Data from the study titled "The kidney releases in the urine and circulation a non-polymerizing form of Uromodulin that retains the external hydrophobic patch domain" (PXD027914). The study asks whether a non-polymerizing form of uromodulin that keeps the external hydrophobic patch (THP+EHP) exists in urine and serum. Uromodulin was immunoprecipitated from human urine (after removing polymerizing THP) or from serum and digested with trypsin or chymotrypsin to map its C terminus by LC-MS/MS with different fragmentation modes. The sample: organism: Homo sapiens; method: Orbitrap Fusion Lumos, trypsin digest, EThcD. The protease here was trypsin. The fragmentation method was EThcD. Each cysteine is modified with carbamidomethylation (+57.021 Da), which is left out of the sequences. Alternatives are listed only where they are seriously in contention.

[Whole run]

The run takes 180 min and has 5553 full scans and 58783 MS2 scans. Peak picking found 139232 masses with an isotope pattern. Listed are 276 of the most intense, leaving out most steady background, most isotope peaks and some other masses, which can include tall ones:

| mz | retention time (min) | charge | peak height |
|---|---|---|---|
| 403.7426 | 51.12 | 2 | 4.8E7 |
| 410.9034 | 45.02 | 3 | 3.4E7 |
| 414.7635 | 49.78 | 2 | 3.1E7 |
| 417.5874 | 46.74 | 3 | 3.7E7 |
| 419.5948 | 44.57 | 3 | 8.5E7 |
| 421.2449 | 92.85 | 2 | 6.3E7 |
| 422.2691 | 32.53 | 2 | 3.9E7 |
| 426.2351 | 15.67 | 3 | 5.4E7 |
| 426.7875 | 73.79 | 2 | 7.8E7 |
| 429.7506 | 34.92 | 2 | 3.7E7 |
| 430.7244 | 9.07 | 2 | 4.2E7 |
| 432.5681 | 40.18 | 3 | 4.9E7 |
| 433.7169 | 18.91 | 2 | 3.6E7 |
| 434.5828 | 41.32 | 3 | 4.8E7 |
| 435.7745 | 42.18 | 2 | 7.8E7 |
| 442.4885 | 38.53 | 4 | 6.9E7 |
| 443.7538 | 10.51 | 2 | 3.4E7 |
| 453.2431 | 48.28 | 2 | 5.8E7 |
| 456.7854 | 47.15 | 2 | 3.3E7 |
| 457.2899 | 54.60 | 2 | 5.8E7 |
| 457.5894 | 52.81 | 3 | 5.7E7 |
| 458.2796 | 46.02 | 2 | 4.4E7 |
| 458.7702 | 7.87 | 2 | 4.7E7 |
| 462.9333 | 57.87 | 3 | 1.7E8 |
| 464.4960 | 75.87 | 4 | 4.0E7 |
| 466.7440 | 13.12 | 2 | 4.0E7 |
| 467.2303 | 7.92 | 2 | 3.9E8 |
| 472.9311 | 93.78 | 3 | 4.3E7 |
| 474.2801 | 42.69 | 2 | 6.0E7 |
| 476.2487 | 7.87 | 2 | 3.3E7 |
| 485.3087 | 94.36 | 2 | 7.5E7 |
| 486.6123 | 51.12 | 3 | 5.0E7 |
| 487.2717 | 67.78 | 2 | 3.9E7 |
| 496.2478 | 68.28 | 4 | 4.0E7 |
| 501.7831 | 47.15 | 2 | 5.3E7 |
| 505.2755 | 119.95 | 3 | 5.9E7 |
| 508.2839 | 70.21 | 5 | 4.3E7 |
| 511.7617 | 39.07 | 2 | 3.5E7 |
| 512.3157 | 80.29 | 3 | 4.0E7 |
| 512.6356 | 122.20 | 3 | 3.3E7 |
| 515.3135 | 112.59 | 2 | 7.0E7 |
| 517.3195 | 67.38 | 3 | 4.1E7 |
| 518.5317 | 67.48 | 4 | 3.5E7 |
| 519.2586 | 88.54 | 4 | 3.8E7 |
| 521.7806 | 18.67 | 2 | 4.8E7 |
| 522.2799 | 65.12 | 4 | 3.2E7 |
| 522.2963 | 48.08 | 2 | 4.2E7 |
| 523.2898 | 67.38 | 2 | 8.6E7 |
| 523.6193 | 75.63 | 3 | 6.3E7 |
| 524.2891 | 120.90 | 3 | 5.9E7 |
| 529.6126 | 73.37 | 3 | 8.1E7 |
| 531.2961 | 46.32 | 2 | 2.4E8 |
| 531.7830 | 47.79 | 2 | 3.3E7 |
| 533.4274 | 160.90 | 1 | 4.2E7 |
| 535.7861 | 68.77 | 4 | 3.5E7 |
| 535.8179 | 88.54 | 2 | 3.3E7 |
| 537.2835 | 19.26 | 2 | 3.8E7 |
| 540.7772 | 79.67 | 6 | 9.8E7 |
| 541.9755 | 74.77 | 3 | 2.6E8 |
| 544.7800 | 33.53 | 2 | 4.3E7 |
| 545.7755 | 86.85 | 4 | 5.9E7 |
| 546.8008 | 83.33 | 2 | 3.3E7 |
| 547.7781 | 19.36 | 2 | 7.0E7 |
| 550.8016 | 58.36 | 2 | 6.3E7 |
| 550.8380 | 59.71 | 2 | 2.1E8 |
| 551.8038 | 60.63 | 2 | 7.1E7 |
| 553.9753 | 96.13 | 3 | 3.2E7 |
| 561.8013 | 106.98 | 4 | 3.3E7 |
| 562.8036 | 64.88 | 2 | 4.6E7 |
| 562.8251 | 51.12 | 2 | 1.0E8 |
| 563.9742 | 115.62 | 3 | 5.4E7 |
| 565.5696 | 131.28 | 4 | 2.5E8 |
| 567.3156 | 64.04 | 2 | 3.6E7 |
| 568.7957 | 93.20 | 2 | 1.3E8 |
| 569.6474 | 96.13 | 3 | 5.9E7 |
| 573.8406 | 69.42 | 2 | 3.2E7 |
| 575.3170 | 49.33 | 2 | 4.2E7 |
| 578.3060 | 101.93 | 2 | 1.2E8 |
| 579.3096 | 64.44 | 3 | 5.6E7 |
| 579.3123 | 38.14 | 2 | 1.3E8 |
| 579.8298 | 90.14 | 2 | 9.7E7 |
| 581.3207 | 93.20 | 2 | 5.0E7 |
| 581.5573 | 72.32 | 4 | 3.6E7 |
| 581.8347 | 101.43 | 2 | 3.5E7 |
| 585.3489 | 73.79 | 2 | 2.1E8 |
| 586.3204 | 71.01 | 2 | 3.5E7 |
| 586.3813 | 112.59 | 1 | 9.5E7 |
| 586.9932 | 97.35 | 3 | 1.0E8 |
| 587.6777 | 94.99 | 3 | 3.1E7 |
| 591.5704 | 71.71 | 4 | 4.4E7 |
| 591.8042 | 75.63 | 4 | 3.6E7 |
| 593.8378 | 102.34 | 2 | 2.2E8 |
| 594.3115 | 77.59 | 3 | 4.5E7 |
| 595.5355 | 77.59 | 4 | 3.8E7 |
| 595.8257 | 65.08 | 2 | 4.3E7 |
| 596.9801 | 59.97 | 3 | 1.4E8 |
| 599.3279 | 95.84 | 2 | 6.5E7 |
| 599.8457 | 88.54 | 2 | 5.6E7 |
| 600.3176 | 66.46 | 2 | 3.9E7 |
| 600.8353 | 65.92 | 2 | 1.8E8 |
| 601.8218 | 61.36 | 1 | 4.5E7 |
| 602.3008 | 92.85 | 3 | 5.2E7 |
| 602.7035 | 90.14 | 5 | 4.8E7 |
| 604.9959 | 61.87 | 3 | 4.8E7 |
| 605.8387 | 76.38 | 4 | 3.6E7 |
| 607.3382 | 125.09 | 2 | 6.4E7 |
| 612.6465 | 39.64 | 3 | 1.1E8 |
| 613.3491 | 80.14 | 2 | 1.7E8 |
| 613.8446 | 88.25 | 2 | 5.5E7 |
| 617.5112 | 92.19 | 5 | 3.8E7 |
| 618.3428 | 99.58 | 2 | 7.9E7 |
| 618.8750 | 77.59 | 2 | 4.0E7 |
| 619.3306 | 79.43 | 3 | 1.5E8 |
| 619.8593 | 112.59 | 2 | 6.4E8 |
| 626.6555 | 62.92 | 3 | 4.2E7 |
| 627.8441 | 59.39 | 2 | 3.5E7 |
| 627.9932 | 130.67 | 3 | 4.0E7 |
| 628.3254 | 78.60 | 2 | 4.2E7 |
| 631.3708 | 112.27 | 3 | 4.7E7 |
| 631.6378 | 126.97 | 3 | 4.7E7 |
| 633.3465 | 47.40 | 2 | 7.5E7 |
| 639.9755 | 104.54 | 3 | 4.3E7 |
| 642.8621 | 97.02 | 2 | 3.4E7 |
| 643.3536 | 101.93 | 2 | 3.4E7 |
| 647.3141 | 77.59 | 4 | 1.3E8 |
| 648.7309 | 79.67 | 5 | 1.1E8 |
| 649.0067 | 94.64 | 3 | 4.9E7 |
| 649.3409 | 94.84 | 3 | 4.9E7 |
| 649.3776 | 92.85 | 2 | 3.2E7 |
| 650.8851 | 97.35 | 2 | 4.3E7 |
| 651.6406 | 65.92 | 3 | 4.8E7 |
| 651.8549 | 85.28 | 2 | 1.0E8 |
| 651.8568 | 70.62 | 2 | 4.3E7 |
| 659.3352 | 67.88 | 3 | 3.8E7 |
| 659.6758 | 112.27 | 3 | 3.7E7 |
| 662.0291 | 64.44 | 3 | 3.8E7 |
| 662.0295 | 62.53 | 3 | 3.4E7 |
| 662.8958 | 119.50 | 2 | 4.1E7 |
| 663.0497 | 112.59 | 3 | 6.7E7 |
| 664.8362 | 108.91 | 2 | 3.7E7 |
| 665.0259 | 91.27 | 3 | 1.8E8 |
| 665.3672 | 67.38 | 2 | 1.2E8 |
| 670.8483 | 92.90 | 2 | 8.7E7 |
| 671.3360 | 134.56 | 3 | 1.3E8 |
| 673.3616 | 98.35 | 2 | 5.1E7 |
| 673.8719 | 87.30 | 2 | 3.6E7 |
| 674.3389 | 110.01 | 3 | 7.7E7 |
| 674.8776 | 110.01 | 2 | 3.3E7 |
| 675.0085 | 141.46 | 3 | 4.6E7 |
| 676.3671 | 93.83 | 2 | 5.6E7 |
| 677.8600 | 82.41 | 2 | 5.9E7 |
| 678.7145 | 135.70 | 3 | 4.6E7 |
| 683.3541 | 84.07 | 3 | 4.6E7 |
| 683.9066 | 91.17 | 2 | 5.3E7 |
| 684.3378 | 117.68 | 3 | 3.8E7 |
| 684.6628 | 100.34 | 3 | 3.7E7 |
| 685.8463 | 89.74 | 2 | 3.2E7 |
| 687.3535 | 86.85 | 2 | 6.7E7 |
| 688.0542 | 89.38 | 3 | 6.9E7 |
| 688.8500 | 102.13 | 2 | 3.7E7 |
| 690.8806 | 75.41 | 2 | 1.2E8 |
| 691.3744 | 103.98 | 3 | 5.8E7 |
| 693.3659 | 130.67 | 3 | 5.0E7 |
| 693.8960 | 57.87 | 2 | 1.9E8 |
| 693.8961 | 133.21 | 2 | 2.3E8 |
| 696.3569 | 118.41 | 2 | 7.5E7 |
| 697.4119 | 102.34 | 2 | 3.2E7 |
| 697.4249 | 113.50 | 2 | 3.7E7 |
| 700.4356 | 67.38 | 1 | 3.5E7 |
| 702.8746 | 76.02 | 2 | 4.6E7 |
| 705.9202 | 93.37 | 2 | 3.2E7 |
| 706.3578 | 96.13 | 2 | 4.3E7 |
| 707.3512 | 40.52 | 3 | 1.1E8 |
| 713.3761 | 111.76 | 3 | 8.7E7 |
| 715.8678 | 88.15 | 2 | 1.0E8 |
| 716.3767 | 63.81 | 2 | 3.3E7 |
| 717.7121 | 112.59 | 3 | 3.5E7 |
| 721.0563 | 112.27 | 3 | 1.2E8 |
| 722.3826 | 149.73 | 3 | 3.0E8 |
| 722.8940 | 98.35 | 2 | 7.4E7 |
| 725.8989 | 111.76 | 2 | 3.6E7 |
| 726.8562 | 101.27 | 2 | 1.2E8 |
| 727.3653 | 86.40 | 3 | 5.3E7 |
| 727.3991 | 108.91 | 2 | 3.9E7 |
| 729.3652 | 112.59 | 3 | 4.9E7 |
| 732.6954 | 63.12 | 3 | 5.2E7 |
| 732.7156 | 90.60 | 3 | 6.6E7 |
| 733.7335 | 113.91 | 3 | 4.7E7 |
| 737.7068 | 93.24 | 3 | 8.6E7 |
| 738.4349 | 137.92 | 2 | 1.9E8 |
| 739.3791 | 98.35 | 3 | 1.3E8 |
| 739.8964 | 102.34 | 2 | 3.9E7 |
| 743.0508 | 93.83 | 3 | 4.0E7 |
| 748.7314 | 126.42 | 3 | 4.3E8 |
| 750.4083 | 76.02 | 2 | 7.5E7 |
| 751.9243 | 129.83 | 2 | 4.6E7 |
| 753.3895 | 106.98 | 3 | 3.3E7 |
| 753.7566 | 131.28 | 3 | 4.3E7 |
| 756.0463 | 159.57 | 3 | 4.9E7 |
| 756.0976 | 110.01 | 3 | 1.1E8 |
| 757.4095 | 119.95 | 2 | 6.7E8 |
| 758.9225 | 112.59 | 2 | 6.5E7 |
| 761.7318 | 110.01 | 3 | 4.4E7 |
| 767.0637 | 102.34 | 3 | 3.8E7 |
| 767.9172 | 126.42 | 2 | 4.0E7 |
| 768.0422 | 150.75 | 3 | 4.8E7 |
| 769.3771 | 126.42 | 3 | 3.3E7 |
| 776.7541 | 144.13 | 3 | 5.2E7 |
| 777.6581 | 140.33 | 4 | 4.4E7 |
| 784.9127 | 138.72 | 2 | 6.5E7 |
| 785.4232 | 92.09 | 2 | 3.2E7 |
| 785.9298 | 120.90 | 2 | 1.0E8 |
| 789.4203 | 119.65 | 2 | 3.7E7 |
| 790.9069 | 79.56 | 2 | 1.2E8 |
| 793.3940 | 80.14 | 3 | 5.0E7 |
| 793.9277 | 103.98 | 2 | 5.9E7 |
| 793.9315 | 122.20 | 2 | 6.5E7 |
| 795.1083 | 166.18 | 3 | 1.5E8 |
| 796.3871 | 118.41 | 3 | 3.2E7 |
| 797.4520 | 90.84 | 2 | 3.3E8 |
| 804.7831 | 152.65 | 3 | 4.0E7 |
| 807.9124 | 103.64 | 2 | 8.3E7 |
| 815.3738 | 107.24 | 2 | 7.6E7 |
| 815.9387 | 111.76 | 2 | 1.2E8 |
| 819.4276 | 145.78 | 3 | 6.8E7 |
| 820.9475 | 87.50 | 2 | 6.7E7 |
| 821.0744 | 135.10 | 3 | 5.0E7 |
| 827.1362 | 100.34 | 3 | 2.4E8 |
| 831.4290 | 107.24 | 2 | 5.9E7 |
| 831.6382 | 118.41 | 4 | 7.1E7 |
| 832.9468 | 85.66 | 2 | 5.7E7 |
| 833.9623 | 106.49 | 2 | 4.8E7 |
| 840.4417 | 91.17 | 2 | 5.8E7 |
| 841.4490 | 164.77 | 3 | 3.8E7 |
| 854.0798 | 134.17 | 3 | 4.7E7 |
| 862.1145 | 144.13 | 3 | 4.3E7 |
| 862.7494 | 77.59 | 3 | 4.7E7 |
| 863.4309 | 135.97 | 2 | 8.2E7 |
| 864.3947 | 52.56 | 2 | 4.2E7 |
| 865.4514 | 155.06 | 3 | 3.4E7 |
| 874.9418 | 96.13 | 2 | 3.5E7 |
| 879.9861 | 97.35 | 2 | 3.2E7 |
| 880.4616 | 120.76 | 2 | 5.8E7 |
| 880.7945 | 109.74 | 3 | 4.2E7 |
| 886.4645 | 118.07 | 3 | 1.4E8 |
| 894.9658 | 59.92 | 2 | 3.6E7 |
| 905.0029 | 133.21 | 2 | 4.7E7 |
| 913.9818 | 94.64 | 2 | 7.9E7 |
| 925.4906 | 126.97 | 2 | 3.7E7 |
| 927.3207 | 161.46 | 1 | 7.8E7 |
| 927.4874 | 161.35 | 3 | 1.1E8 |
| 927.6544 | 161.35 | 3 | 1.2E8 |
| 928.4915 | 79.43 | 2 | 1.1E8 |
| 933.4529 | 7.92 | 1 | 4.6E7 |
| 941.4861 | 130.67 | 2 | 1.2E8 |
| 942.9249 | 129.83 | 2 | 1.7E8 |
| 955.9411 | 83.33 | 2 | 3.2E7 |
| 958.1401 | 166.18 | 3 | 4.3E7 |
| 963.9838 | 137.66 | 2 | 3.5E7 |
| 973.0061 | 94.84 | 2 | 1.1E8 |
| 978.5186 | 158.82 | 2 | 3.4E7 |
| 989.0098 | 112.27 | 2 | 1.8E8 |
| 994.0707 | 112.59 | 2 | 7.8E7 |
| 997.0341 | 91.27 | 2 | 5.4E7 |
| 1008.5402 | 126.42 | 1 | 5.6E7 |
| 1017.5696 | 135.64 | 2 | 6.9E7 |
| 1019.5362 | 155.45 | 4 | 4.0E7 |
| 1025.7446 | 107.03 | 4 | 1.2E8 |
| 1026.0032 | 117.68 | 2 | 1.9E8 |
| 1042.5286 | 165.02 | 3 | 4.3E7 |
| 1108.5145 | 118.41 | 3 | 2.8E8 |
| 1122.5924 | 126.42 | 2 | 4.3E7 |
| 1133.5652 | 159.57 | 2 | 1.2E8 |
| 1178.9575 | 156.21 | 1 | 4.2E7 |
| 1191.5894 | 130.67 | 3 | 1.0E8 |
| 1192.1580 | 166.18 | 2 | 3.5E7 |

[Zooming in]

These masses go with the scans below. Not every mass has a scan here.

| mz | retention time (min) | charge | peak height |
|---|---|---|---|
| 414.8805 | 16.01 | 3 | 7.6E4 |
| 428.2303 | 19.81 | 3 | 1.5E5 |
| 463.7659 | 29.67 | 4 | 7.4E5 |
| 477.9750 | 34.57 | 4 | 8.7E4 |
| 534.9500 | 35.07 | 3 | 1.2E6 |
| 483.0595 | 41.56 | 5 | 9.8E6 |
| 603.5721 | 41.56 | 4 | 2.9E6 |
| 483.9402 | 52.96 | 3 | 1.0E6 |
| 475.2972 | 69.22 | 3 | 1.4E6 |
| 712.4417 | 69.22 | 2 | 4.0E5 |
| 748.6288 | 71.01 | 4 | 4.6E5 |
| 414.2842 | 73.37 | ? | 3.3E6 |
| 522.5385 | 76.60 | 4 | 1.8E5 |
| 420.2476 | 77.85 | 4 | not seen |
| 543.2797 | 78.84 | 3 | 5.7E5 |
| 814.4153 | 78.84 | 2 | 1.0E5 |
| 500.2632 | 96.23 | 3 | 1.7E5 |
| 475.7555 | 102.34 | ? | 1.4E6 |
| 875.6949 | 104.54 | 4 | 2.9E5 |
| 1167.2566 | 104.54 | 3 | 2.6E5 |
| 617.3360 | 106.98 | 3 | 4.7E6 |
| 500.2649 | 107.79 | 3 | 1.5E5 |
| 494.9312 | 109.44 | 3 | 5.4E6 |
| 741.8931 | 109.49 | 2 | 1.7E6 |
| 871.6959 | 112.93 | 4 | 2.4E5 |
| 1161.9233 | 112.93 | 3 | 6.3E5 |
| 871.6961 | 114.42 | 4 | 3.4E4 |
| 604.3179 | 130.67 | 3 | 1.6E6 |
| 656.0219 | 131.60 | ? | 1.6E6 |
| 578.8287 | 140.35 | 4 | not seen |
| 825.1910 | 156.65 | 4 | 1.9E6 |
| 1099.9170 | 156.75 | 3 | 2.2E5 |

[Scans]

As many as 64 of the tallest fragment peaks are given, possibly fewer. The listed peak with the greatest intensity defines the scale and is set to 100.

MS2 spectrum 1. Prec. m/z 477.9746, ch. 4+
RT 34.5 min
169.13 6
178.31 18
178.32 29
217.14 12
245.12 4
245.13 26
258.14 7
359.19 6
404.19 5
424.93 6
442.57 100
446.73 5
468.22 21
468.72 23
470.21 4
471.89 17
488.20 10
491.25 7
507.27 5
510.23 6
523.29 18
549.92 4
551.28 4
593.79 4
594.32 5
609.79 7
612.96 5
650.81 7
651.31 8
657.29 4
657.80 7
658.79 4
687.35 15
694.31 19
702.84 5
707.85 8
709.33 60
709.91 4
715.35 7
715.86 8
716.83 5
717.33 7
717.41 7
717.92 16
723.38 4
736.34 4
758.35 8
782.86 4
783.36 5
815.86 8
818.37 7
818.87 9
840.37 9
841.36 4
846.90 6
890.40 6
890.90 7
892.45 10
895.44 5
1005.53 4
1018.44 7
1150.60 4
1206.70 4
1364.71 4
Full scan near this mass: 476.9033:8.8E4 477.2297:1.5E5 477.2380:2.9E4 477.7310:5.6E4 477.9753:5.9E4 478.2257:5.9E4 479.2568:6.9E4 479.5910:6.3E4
Assigned peaks: b4-NH3++ 245.12; b2-H2O 245.13; c8++ 446.73; c4 523.29; c5 594.32; y12-H2O++ 657.80; z12++ 658.79; z13++ 694.31; c12++ 702.84; z14++ 758.35; c13++ 782.86; c13++ isotope 783.36; z15++ 815.86; c14++ 818.37; c14++ isotope 818.87; c16++ 890.40; c16++ isotope 890.90; c8 892.45; c9 1005.53; z9 1018.44
Proposed peptides: {"YVDKASPNLMMHCASGK": "99%"}

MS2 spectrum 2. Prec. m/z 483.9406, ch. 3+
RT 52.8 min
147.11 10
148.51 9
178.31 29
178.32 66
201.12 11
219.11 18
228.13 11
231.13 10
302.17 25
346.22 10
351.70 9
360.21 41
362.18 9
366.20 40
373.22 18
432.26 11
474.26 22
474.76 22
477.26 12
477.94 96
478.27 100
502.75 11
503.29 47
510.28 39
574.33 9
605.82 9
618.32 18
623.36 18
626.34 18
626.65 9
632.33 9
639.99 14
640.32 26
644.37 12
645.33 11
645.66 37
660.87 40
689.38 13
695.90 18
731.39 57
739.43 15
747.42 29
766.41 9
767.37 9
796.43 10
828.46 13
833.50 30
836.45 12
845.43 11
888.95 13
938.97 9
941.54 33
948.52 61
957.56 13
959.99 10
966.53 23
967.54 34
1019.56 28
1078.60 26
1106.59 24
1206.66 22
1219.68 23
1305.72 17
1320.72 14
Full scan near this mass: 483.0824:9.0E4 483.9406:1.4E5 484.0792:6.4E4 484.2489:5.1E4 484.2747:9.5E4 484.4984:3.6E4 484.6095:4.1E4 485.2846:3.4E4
Assigned peaks: y1 147.11; int(SL) 201.12; b2 228.13; y2-NH3 231.13; int(SLT) 302.17; b6-NH3++ 351.70; b6++ 360.21; y7++ 366.20; c3 373.22; z4 432.26; c8++ 474.76; precursor-H2O+++ 477.94; precursor-H2O+++ isotope 478.27; z5 503.29; c4 510.28; z6 618.32; c5 623.36; c12++ 660.87; y7 731.39; z8 828.46; c7 833.50; z9 941.54; c8 948.52; y9 957.56; c9 1019.56; z10 1078.60; c10 1106.59; z11 1206.66; c11 1219.68; z12 1305.72; c12 1320.72
Proposed peptides: {"QVQHLLPDASLTK": "99%"}

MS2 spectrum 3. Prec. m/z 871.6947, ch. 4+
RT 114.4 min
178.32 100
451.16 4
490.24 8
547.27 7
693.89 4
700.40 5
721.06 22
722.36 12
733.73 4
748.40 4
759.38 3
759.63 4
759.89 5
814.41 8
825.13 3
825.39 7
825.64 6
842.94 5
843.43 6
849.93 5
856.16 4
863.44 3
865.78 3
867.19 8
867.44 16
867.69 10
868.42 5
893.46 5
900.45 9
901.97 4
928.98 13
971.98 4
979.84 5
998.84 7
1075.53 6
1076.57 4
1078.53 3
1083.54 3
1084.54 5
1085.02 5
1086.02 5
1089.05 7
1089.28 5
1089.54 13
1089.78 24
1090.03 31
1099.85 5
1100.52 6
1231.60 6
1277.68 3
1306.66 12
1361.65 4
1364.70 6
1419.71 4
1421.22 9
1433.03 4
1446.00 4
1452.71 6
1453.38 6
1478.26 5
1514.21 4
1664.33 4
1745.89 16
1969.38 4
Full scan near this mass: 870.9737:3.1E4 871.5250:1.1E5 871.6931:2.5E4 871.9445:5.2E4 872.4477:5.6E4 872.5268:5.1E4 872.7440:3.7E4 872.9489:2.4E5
Assigned peaks: y4 490.24; y5 547.27; c6 748.40; z7+H 759.38; y16++ 814.41; b16++ 842.94; b16++ isotope 843.43; y17++ 849.93; precursor-H2O++++ 867.19; precursor-NH3++++ 867.44; precursor-NH3++++ isotope 867.69; b17++ 893.46; y18++ 900.45; c17++ 901.97; b18++ 928.98; c28++ 1421.22
Proposed peptides: {"KEYPNVNIQIQAAGSATAPPALTEGTSNLGPMSR": "60%", "something unlisted": "40%"}

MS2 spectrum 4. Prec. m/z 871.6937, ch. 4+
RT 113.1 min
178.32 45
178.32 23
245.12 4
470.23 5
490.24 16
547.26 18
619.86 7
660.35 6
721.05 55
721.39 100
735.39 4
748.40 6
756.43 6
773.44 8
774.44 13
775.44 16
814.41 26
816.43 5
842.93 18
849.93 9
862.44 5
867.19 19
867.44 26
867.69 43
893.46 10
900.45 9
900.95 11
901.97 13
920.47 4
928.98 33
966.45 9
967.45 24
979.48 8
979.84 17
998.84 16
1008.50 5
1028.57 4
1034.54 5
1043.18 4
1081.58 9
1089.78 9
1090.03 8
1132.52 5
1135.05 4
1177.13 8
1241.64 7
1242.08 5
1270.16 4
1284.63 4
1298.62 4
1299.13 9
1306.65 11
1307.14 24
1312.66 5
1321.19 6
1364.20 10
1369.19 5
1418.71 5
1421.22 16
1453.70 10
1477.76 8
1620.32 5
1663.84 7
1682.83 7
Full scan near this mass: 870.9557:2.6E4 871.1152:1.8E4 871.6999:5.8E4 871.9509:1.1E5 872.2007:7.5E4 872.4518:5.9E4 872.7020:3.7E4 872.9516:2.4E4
Assigned peaks: y2-NH3 245.12; y4 490.24; y5 547.26; y6 660.35; b13++ 735.39; c6 748.40; y16++ 814.41; b16++ 842.93; y17++ 849.93; c7 862.44; precursor-H2O++++ 867.19; precursor-NH3++++ 867.44; precursor-NH3++++ isotope 867.69; b17++ 893.46; y18++ 900.45; y18++ isotope 900.95; c17++ 901.97; b18-NH3++ 920.47; b18++ 928.98; y20++ 979.48; c20++ 1034.54; z11 1132.52; z24++ 1135.05; c23++ 1177.13; c24++ 1241.64; c25++ 1270.16; c27++ 1364.20; z28++ 1369.19; z29++ 1418.71; c28++ 1421.22; c29++ 1477.76; c32++ 1620.32; c33++ 1663.84; z17 1682.83
Proposed peptides: {"KEYPNVNIQIQAAGSATAPPALTEGTSNLGPMSR": "85%", "EKYPNVNIQIQAAGSATAPPALTEGTSNLGPMSR": "10%"}
The peaks leave doubt about the order of one residue pair.

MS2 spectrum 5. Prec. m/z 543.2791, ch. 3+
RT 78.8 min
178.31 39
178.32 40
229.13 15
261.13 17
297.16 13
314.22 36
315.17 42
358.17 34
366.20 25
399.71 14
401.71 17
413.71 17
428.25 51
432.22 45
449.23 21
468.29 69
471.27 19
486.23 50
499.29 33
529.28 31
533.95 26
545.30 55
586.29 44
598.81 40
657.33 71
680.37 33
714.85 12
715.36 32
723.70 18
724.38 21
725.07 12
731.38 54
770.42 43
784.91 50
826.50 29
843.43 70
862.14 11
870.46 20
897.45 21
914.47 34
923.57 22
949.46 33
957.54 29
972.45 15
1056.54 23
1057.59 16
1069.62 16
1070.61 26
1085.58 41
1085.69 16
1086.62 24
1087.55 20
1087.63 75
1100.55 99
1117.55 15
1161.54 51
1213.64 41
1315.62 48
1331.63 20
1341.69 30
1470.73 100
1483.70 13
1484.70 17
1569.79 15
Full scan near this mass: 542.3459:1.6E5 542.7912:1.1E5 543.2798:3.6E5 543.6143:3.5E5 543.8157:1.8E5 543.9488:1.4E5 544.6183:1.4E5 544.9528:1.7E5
Assigned peaks: c3 314.22; y5++ 366.20; y6++ 401.71; b8++ 413.71; y3 432.22; b9++ 449.23; c5 468.29; z4 529.28; y4 545.30; b11++ 598.81; c7 680.37; y12++ 714.85; z5 715.36; y5 731.38; c8 843.43; b9 897.45; c9 914.47; z7 949.46; c10 1100.55; z9 1161.54; c11 1213.64; z11 1315.62; y11 1331.63; c12 1341.69; c13 1470.73; z13 1483.70; z13 isotope 1484.70
Proposed peptides: {"KAPGPDPYAWLQER": "99%"}

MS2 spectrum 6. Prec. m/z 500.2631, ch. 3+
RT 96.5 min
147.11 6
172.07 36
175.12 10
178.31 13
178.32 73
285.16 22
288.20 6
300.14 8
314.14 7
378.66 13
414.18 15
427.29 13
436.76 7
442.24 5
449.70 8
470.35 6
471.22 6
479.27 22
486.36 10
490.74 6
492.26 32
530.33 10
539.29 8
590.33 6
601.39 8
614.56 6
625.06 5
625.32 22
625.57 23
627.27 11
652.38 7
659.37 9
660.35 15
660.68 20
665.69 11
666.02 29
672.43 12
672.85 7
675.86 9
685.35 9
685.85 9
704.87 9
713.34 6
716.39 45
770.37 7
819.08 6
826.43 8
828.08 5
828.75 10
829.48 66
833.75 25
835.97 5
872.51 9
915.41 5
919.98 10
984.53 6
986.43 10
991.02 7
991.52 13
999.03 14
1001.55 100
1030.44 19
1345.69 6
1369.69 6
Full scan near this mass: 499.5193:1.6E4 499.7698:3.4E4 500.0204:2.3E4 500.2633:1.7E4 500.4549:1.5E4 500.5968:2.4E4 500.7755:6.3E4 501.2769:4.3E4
Assigned peaks: y1 147.11; b5++ 314.14; b6++ 378.66; b7++ 414.18; y8++ 436.76; b8++ 449.70; z4 470.35; y4 486.36; y5 601.39; b5 627.27; y6 672.43; y12-NH3++ 672.85; c12++ 685.35; c12++ isotope 685.85; y8 872.51; c8 915.41; c9 1030.44; z12 1345.69; c12 1369.69
Proposed peptides: {"HM[Oxidation]GWVEAADLIIK": "98%"}

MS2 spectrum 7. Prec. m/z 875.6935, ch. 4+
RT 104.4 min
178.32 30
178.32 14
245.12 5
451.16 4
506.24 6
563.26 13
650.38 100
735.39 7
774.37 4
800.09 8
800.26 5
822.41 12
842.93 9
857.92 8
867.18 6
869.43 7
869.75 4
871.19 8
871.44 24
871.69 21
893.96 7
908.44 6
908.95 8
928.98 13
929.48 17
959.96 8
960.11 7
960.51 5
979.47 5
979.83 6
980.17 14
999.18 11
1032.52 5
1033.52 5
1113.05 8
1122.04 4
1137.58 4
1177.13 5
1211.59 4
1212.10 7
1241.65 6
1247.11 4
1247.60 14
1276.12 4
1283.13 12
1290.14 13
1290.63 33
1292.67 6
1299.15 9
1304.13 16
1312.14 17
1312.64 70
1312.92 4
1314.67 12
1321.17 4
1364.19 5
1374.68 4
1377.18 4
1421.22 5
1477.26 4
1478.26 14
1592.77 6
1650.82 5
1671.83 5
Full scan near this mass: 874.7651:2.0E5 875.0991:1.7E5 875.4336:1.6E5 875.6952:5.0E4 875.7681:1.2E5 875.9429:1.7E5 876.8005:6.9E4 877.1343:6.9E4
Relative to scan 4, this peptide measures about 16.00 Da heavier. The peaks in common include scan 4's b13++, b16++, b18++, c23++, c24++, c27++ and c28++. Moved by the same mass, divided by the ion's charge: scan 4's c33++ to 1671.83, y4 to 506.24, y5 to 563.26, y16++ to 822.41, y17++ to 857.92.
Assigned peaks: y2-NH3 245.12; y4 506.24; y5 563.26; b13++ 735.39; z7 774.37; y16++ 822.41; b16++ 842.93; y17++ 857.92; precursor-H2O++++ 871.19; precursor-NH3++++ 871.44; precursor-NH3++++ isotope 871.69; y18++ 908.44; y18++ isotope 908.95; b18++ 928.98; b18++ isotope 929.48; z20++ 979.47; c23++ 1177.13; c24++ 1241.65; y13-CH4SO 1314.67; c27++ 1364.19; z28++ 1377.18; c28++ 1421.22; c33++ 1671.83
Proposed peptides: {"KEYPNVNIQIQAAGSATAPPALTEGTSNLGPM[Oxidation]SR": "90%"}

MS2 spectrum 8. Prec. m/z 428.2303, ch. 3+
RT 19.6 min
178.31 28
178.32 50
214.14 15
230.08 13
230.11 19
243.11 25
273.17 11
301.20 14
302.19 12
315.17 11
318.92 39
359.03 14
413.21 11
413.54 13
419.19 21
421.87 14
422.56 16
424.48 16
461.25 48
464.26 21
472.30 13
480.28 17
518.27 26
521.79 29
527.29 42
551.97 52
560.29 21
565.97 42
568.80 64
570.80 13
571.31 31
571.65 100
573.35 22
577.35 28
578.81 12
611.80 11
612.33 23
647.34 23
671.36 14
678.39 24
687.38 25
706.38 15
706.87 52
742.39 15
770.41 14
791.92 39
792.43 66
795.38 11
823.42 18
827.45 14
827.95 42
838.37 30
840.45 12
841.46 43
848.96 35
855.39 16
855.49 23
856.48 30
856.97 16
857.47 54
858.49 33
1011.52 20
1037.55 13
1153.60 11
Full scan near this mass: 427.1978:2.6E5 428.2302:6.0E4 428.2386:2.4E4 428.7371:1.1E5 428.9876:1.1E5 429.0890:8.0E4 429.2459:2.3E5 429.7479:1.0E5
Assigned peaks: b2 230.11; z3 273.17; precursor-NH3+++ 422.56; y10++ 527.29; c6 647.34; z8 823.42; c9 1011.52; z10 1037.55; c11 1153.60
Proposed peptides: {"TQLTDAHINAAK": "90%"}

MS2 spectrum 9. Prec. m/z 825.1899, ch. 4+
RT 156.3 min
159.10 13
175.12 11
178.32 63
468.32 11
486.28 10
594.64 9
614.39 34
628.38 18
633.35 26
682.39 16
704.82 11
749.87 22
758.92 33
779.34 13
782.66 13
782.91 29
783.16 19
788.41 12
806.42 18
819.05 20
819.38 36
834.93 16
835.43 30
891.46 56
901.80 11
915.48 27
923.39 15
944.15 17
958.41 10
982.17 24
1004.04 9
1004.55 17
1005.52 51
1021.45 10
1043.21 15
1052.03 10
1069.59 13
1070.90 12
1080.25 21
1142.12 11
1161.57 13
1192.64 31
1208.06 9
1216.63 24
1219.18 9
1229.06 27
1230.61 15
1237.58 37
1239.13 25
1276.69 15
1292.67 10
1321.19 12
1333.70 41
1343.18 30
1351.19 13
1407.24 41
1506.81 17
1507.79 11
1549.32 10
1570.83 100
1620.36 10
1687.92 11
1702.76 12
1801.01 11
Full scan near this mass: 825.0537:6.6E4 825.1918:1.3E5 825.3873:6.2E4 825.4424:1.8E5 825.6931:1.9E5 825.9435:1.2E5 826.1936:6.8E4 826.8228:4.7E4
Assigned peaks: z1 159.10; y1 175.12; b5 468.32; z4 486.28; y16+++ 594.64; c6 614.39; z5 633.35; z13++ 749.87; b14++ 758.92; y28++++ 782.66; y28++++ isotope 782.91; y28++++ 2nd isotope 783.16; z14++ 806.42; z15++ 834.93; z15++ isotope 835.43; y16++ 891.46; c9 915.48; y25+++ 944.15; z18++ 1004.04; c28+++ 1004.55; y27+++ 1005.52; y28+++ 1043.21; c20++ 1069.59; z29+++ 1070.90; z20++ 1142.12; z10 1161.57; z21++ 1192.64; c12 1292.67; c25++ 1333.70; z24++ 1343.18; y24++ 1351.19; c26++ 1407.24; y27++ 1507.79; c29++ 1570.83; c16 1687.92; c17 1801.01
Proposed peptides: {"AVIALEDADTIYKIPGILHSQGLDDFVVER": "99%"}

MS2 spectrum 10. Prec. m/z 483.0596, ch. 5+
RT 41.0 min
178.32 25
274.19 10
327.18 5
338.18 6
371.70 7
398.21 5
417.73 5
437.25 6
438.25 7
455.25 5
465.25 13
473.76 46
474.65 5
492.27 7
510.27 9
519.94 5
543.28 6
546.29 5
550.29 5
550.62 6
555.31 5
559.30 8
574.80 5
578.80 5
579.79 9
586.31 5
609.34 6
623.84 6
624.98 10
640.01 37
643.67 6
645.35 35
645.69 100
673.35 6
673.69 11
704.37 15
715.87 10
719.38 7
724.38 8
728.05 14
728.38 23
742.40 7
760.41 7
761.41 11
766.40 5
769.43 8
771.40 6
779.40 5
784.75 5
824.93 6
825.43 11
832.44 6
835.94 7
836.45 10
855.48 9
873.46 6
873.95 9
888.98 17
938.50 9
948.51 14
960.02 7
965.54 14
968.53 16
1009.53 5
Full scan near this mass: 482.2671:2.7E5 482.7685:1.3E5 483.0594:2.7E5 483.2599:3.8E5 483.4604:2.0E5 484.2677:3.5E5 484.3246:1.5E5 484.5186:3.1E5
Assigned peaks: y2 274.19; int(HLS) 338.18; c8++ 371.70; y8++ 455.25; c10++ 492.27; b11-H2O++ 510.27; z14+++ 519.94; c16+++ 550.29; c16+++ isotope 550.62; y10++ 555.31; y11++ 623.84; c20+++ 673.35; c20+++ isotope 673.69; z21+++ 728.05; z21+++ isotope 728.38; c8 742.40; c15++ 760.41; y22+++ 771.40; z14++ 779.40; c16++ 824.93; c16++ isotope 825.43; z15++ 835.94; z15++ isotope 836.45; c9 855.48; b10-H2O 948.51; c20++ 1009.53
Proposed peptides: {"VNRPGGGSLQAQHLSEANIAHVR": "99%"}

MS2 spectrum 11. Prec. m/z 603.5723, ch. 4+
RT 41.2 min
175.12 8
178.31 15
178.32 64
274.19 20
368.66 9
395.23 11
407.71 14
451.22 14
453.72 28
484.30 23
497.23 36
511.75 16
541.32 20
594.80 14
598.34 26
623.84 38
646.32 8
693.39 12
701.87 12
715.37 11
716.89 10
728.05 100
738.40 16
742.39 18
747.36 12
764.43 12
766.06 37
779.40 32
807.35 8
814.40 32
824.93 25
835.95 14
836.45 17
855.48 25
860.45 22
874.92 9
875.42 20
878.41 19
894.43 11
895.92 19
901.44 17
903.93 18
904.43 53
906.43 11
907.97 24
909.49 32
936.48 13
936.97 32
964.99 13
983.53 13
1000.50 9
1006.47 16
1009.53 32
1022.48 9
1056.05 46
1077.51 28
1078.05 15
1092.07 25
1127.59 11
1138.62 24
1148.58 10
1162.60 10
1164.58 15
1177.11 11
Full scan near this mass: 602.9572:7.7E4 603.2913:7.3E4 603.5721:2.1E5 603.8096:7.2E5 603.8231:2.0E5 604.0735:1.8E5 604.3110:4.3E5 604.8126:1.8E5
The same neutral mass as scan 10, at another charge and at about the same time. Shared peaks include that scan's c9, c16++, c20++, y2, y11++, z14++, z15++ and z21+++.
Assigned peaks: y1 175.12; y2 274.19; z3 395.23; c4 484.30; c5 541.32; c6 598.34; y11++ 623.84; z6 693.39; z13++ 715.37; c14++ 716.89; z21+++ 728.05; c8 742.39; z7 764.43; z22+++ 766.06; z14++ 779.40; c16++ 824.93; z15++ 835.95; z15++ isotope 836.45; c9 855.48; c17++ 860.45; z17++ 907.97; y8 909.49; z18++ 936.48; z19++ 964.99; c10 983.53; c20++ 1009.53; c21++ 1078.05; c22++ 1127.59; z22++ 1148.58
Proposed peptides: {"VNRPGGGSLQAQHLSEANIAHVR": "99%"}
Likely interfering peptide: IAQFTNVEER, 2+, precursor 603.81. Ions: y5 646.32; y6 747.36; y7 894.43; y8 1022.48

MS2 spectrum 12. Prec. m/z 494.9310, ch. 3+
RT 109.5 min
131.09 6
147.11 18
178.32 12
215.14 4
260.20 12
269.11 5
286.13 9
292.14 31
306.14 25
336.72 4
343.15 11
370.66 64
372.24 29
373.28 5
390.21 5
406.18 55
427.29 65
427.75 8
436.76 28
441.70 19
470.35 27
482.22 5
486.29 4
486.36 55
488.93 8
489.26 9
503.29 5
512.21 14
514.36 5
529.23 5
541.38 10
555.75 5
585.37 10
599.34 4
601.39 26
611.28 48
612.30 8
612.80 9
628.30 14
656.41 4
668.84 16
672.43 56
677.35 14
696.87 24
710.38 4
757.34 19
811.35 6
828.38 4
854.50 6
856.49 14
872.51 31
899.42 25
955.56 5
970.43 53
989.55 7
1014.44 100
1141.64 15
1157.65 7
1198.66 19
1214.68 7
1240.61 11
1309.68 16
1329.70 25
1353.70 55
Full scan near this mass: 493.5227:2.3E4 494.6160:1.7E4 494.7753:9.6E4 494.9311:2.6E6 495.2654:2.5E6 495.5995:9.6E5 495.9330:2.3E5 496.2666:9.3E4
Compared with scan 6, the neutral mass is about 16.00 Da lighter. Recurring here: that scan's y1, y4, y5, y6, y8, y8++ and z4. Shifted by that mass, divided by the ion's charge: scan 6's b5 to 611.28, b5++ to 306.14, b6++ to 370.66, b7++ to 406.18, b8++ to 441.70.
Assigned peaks: z1 131.09; y1 147.11; y2 260.20; b2 269.11; c2 286.13; b5++ 306.14; y6++ 336.72; c3 343.15; b6++ 370.66; y7++ 372.24; y3 373.28; b7++ 406.18; y8-H2O++ 427.75; y8++ 436.76; b8++ 441.70; z4 470.35; y9++ 486.29; y4 486.36; precursor-H2O+++ 488.93; precursor-H2O+++ isotope 489.26; b4 512.21; c4 529.23; b10++ 555.75; z5 585.37; y5 601.39; b5 611.28; b11++ 612.30; b11++ isotope 612.80; c5 628.30; z6 656.41; b12++ 668.84; y6 672.43; c12++ 677.35; c6 757.34; b7 811.35; c7 828.38; y8-H2O 854.50; z8 856.49; y8 872.51; c8 899.42; z9 955.56; c9 1014.44; z10 1141.64; y10 1157.65; z11 1198.66; y11 1214.68; c11 1240.61; z12 1329.70; c12 1353.70
Proposed peptides: {"HMGWVEAADLIIK": "99%"}

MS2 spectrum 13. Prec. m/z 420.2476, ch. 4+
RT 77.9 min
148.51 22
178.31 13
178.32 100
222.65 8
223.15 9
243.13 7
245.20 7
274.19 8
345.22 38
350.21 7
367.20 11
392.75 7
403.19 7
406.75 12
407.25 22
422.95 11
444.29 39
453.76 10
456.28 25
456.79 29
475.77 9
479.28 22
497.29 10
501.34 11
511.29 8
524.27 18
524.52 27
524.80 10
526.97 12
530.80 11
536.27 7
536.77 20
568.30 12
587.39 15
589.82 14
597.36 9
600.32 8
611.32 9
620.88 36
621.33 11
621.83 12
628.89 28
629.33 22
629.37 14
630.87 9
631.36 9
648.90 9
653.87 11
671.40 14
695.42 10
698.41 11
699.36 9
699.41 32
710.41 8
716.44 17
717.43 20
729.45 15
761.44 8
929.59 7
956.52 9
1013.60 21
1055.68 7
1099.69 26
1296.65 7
Assigned peaks: b2 243.13; z8++ 475.77; y12+++ 479.28; c4 501.34; z10++ 589.82; c11++ 648.90; z11++ 653.87; z12++ 710.41; c12++ 717.43; c6 729.45
Proposed peptides: {"LELKLDNLQVIHSR": "65%", "something unlisted": "35%"}

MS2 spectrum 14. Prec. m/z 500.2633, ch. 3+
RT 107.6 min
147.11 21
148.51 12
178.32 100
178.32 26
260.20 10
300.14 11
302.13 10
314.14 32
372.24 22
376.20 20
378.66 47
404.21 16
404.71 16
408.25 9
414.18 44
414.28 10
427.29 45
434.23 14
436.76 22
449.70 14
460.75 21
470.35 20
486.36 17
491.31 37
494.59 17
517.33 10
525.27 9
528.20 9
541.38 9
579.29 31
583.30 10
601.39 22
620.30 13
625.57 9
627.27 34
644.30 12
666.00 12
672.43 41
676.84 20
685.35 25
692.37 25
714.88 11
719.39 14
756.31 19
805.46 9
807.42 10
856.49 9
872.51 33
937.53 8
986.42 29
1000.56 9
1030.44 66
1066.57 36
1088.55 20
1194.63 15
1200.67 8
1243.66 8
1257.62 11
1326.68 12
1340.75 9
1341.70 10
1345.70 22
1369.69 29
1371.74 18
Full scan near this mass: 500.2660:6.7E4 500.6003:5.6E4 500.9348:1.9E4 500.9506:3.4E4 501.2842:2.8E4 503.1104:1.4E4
The same precursor as scan 6, but 11 min later. Recurring here: that scan's y1, y4, y5, y6, y8, y8++, z4 and z12.
Assigned peaks: y1 147.11; y2 260.20; c2 302.13; b5++ 314.14; y7++ 372.24; b6++ 378.66; b7++ 414.18; y8++ 436.76; b8++ 449.70; z4 470.35; y4 486.36; precursor-NH3+++ 494.59; b4 528.20; y5 601.39; b11++ 620.30; b5 627.27; c5 644.30; y6 672.43; b12++ 676.84; c12++ 685.35; b6 756.31; z8 856.49; y8 872.51; c9 1030.44; z12 1345.70; c12 1369.69
Proposed peptides: {"HM[Oxidation]GWVEAADLIIK": "99%"}

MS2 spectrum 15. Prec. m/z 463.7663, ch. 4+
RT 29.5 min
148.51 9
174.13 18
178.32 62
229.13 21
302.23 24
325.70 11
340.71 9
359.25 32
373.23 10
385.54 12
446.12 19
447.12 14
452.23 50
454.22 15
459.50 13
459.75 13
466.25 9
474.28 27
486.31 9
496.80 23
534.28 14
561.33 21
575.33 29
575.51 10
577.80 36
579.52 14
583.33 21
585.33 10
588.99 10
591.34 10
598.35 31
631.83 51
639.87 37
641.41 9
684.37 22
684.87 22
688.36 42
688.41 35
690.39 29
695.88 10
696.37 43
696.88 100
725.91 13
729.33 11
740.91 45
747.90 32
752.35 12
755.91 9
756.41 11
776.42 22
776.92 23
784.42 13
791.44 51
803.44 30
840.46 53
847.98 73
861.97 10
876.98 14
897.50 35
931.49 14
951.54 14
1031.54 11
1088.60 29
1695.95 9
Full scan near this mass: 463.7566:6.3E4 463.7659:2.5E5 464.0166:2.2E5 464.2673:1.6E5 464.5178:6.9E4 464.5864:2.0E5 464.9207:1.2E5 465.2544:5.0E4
Assigned peaks: c1 174.13; b4++ 229.13; c2 302.23; c3 359.25; z3 373.23; c8++ 466.25; c4 474.28; z4 486.31; c5 575.33; z11++ 583.33; y11++ 591.34; z12++ 639.87; c13++ 684.37; c13++ isotope 684.87; c6 688.41; z13++ 690.39; c14++ 740.91; z14++ 747.90; y14++ 755.91; y14++ isotope 756.41; z15++ 776.42; z15++ isotope 776.92; y15++ 784.42; c15++ 791.44; c7 803.44; z16++ 840.46; c16++ 847.98; c8 931.49; y16 1695.95
Proposed peptides: {"RKGDTLDQGGKPPLTLR": "99%"}

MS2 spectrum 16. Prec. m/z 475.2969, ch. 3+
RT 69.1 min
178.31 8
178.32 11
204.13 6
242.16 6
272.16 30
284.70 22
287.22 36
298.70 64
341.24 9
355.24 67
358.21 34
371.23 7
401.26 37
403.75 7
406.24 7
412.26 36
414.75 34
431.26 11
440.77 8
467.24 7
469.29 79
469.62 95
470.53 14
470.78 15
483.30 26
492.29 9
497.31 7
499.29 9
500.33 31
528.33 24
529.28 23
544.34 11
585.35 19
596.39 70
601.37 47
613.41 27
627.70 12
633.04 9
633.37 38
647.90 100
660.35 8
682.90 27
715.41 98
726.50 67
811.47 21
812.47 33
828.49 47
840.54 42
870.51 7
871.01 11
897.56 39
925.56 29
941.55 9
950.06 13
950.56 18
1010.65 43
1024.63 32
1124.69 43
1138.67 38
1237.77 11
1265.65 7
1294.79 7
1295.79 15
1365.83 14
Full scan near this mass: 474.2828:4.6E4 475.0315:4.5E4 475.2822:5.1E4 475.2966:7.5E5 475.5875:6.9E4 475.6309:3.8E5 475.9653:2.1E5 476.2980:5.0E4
Assigned peaks: y2 204.13; b4++ 242.16; c2 287.22; b5++ 298.70; b6++ 355.24; y7++ 358.21; c3 401.26; b7-NH3++ 403.75; y8-NH3++ 406.24; b7++ 412.26; y8++ 414.75; y4 431.26; b8++ 440.77; precursor-H2O+++ 469.29; precursor-NH3+++ 469.62; b4 483.30; b9++ 497.31; c4 500.33; z5 528.33; y5 544.34; z6 585.35; b5 596.39; y6 601.37; c5 613.41; c12++ 647.90; y7 715.41; c6 726.50; y8-NH3 811.47; z8 812.47; y8 828.49; c7 840.54; c8 897.56; z9 925.56; c9 1010.65; z10 1024.63; c10 1124.69; z11 1138.67; c11 1237.77; c12 1294.79
Proposed peptides: {"LRNVIINGINIGK": "99%"}

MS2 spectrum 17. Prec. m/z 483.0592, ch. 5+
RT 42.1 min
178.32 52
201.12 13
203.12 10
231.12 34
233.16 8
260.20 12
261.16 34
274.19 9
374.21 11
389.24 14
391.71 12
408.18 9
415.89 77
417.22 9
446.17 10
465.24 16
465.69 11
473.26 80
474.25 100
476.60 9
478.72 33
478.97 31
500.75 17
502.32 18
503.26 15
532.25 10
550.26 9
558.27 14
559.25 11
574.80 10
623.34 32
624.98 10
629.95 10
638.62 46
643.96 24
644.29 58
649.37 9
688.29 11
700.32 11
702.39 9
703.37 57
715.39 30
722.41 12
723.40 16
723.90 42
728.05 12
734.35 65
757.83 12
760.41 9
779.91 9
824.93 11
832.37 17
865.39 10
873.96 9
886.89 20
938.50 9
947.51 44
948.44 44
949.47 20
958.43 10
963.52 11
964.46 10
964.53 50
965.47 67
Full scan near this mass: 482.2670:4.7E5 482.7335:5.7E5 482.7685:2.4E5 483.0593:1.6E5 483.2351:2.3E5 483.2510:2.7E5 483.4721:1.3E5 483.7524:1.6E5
Same neutral mass as scan 11, in a different charge state. The peaks in common include scan 11's c16++, y2 and z21+++.
Assigned peaks: y2 274.19; z21+++ 728.05; c15++ 760.41; c16++ 824.93
Proposed peptides: {"VNRPGGGSLQAQHLSEANIAHVR": "60%", "something unlisted": "40%"}

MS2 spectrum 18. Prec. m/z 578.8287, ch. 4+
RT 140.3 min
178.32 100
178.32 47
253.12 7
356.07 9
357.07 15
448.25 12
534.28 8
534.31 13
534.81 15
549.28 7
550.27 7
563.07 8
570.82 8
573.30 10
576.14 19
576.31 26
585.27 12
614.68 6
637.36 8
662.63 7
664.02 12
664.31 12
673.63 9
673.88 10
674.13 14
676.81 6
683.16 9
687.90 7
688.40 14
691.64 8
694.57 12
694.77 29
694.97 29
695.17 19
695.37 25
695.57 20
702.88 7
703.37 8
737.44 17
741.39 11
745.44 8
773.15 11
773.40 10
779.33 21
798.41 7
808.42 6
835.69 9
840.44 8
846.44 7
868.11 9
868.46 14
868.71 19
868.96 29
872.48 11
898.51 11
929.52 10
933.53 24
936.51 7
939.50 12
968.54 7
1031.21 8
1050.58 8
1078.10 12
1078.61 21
Assigned peaks: c4 448.25; c5-H 534.28; b17+++ 576.31; z13++ 687.90; z14++ 737.44; y14++ 745.44; b16-H2O++ 798.41; c8 840.44; c17++ 872.48; z18++ 933.53; c9 939.50; z20++ 1050.58; c21++ 1078.10; c21++ isotope 1078.61
Proposed peptides: {"VPAYSPHAVAEHAVALILALNR": "90%"}

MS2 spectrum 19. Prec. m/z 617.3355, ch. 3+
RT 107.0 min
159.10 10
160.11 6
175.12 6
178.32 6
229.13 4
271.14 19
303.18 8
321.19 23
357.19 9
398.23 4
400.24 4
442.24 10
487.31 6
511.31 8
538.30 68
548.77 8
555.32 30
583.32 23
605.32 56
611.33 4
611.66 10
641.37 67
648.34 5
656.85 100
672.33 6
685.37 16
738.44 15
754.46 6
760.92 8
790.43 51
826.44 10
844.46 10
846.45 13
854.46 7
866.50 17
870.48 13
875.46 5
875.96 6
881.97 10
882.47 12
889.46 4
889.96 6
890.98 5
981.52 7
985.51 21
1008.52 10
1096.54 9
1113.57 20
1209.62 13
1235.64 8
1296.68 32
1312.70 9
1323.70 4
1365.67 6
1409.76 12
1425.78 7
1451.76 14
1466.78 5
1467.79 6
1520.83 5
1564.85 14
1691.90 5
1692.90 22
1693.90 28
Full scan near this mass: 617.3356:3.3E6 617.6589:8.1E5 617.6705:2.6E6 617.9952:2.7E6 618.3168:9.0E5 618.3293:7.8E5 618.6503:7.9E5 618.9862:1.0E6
Assigned peaks: z1 159.10; c2 160.11; y1 175.12; b3 271.14; y2 303.18; y5++ 321.19; z3 400.24; c5 442.24; b6 538.30; c6 555.32; y10++ 583.32; precursor-H2O+++ 611.33; precursor-NH3+++ 611.66; y5 641.37; y11-NH3++ 648.34; y11++ 656.85; b7 685.37; z6 738.44; y6 754.46; y14++ 790.43; z15++ 846.45; y15++ 854.46; z7 866.50; c9 870.48; z16++ 881.97; z16++ isotope 882.47; z8 981.52; c10 985.51; b11 1096.54; c11 1113.57; b12 1209.62; z11 1296.68; y11 1312.70; c13 1323.70; z12 1409.76; y12 1425.78; c14 1451.76; z13 1466.78; z13+H 1467.79; c15 1564.85; z15 1691.90; c16 1692.90; c16 isotope 1693.90
Proposed peptides: {"AAQPGIFPADQLPQLQR": "99%"}

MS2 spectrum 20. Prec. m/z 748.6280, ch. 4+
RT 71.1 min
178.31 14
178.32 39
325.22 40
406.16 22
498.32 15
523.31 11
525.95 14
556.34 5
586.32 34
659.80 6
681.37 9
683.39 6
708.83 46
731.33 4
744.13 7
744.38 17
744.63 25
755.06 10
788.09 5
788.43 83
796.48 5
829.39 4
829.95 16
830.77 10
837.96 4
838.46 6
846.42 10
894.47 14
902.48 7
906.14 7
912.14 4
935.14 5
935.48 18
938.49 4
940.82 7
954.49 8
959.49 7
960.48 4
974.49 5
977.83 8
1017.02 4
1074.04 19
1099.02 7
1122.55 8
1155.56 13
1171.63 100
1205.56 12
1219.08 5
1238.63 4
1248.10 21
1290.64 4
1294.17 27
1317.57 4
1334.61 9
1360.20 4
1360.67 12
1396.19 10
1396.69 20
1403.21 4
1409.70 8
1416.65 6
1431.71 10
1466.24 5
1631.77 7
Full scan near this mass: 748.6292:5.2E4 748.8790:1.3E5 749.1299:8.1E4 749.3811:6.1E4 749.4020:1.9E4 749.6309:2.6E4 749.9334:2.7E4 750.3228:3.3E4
Assigned peaks: c4 406.16; z5 498.32; y15+++ 525.95; z6+H 556.34; z13++ 681.37; z7 683.39; precursor-H2O++++ 744.13; precursor-NH3++++ 744.38; precursor-NH3++++ isotope 744.63; y15++ 788.43; z8 796.48; b8 829.39; z16++ 829.95; y24+++ 830.77; y16++ 837.96; y16++ isotope 838.46; c8 846.42; z17++ 894.47; y17++ 902.48; z26+++ 906.14; z27+++ 935.14; y28+++ 959.49; z20++ 1017.02; z21++ 1074.04; c21++ 1099.02; c22++ 1155.56; c12 1205.56; c24++ 1248.10; z25++ 1294.17; b13 1317.57; c13 1334.61; c26++ 1360.67; c27++ 1396.19; c27++ isotope 1396.69; b14 1416.65; c28++ 1431.71; c16 1631.77
Proposed peptides: {"DGSEIEVVNASSEVPTTPTEHLQGKPAAK": "99%"}

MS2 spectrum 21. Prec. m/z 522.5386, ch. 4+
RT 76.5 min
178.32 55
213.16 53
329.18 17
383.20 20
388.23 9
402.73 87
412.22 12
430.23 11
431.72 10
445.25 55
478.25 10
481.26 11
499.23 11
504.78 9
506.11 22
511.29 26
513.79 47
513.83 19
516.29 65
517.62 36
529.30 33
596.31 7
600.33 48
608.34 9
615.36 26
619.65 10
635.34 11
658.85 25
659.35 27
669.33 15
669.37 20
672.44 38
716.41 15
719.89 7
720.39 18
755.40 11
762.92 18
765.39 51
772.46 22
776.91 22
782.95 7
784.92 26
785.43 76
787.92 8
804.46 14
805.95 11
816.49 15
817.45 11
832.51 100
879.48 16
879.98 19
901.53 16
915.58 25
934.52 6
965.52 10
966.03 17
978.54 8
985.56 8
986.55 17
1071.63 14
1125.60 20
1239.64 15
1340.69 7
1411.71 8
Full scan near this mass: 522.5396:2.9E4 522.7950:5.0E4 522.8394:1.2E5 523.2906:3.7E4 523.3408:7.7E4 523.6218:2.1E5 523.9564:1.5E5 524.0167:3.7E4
Assigned peaks: z4 478.25; z11++ 658.85; z11++ isotope 659.35; b14-NH3++ 720.39; c8 772.46; c15++ 805.95; c16++ 879.48; c16++ isotope 879.98; c18++ 965.52; c18++ isotope 966.03
Proposed peptides: {"LAELAGVTKPVVYDHFATR": "60%", "something unlisted": "40%"}

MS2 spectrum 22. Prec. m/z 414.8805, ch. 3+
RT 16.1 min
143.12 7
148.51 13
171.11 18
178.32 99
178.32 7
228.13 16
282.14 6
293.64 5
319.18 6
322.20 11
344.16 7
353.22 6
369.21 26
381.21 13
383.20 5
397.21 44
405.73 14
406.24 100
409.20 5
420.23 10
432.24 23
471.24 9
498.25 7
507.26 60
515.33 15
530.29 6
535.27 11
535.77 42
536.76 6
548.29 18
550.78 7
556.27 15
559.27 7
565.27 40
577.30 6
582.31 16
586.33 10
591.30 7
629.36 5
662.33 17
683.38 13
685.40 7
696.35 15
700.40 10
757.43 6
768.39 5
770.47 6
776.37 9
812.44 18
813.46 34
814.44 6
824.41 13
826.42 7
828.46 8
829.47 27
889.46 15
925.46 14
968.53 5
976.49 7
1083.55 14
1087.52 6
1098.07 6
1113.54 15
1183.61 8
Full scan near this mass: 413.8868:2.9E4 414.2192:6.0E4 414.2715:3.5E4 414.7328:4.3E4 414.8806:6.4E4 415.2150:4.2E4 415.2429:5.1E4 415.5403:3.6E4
Assigned peaks: a2 143.12; b2 171.11; c3 319.18; int(TAGN) 344.16; precursor-NH3+++ 409.20; c4 420.23; y9++ 471.24; y10++ 536.76; c6 548.29; y11-H2O++ 556.27; y11++ 565.27; z5 582.31; c7 662.33; z6 696.35; c8 776.37; z8 824.41; c9 889.46; z9 925.46; c10 976.49; c11 1113.54
Proposed peptides: {"IGMTAGNNLSHK": "99%"}

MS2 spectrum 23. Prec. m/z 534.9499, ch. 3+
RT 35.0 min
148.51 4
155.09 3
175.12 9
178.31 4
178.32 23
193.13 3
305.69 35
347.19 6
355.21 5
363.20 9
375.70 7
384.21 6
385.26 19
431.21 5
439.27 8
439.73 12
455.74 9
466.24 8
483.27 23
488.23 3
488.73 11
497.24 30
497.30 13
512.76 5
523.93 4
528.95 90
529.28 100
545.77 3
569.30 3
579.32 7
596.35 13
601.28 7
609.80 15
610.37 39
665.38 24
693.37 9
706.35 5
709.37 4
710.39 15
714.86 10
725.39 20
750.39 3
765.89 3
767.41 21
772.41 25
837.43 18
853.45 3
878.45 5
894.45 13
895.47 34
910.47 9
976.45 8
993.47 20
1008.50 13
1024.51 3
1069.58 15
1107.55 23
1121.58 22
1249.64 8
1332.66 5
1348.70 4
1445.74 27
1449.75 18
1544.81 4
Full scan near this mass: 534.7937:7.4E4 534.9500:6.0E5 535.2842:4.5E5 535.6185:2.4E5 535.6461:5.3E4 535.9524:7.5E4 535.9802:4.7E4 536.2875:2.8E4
Assigned peaks: c1 155.09; y1 175.12; y3++ 193.13; y5++ 305.69; b6++ 347.19; c3 355.21; y6++ 363.20; b7++ 375.70; c7++ 384.21; y3 385.26; b8-NH3++ 431.21; b8++ 439.73; y8++ 455.74; b4 466.24; c4 483.27; b9-H2O++ 488.23; b9-NH3++ 488.73; b9++ 497.24; z4 497.30; y9++ 512.76; precursor-H2O+++ 528.95; precursor-NH3+++ 529.28; b10++ 545.77; y10++ 569.30; b5 579.32; c5 596.35; b11-NH3++ 601.28; b11++ 609.80; y5 610.37; b6 693.37; b13-NH3++ 706.35; z6 709.37; c6 710.39; b13++ 714.86; y6 725.39; b7 750.39; c7 767.41; z7 837.43; y7 853.45; b8 878.45; z8 894.45; c8 895.47; y8 910.47; b9-NH3 976.45; b9 993.47; z9 1008.50; y9 1024.51; c10 1107.55; z10 1121.58; z11 1249.64; c12 1332.66; z12 1348.70; c13 1445.74; z13 1449.75
Proposed peptides: {"HTVQLNGQDPQPLR": "99%"}

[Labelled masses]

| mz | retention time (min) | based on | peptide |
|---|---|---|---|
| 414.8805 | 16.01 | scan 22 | IGMTAGNNLSHK |
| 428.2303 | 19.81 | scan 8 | TQLTDAHINAAK |
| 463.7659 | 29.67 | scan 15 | RKGDTLDQGGKPPLTLR |
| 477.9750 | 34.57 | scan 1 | YVDKASPNLMMHCASGK |
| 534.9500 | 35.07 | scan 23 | HTVQLNGQDPQPLR |
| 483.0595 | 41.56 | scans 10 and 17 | VNRPGGGSLQAQHLSEANIAHVR |
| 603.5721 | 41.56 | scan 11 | VNRPGGGSLQAQHLSEANIAHVR |
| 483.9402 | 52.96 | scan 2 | QVQHLLPDASLTK |
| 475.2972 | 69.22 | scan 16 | LRNVIINGINIGK |
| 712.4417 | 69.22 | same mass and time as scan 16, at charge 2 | LRNVIINGINIGK |
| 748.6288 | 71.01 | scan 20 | DGSEIEVVNASSEVPTTPTEHLQGKPAAK |
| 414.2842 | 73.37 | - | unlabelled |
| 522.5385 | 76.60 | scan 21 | LAELAGVTKPVVYDHFATR (uncertain) |
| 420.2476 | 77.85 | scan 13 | LELKLDNLQVIHSR (uncertain) |
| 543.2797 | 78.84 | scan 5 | KAPGPDPYAWLQER |
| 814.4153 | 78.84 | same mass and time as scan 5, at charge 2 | KAPGPDPYAWLQER |
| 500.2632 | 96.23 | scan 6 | HM[Oxidation]GWVEAADLIIK |
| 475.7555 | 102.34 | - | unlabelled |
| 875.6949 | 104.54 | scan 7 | KEYPNVNIQIQAAGSATAPPALTEGTSNLGPM[Oxidation]SR |
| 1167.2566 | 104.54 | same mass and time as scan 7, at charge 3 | KEYPNVNIQIQAAGSATAPPALTEGTSNLGPM[Oxidation]SR |
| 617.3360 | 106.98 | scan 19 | AAQPGIFPADQLPQLQR |
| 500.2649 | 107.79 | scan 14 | HM[Oxidation]GWVEAADLIIK |
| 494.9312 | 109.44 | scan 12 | HMGWVEAADLIIK |
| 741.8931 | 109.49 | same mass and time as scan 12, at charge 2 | HMGWVEAADLIIK |
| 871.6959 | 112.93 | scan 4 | KEYPNVNIQIQAAGSATAPPALTEGTSNLGPMSR |
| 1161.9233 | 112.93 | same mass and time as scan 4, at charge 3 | KEYPNVNIQIQAAGSATAPPALTEGTSNLGPMSR |
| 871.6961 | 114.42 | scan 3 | KEYPNVNIQIQAAGSATAPPALTEGTSNLGPMSR (uncertain) |
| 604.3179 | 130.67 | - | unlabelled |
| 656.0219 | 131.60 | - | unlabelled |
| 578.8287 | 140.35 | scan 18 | VPAYSPHAVAEHAVALILALNR |
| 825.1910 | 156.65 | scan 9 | AVIALEDADTIYKIPGILHSQGLDDFVVER |
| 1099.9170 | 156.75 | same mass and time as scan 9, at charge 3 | AVIALEDADTIYKIPGILHSQGLDDFVVER |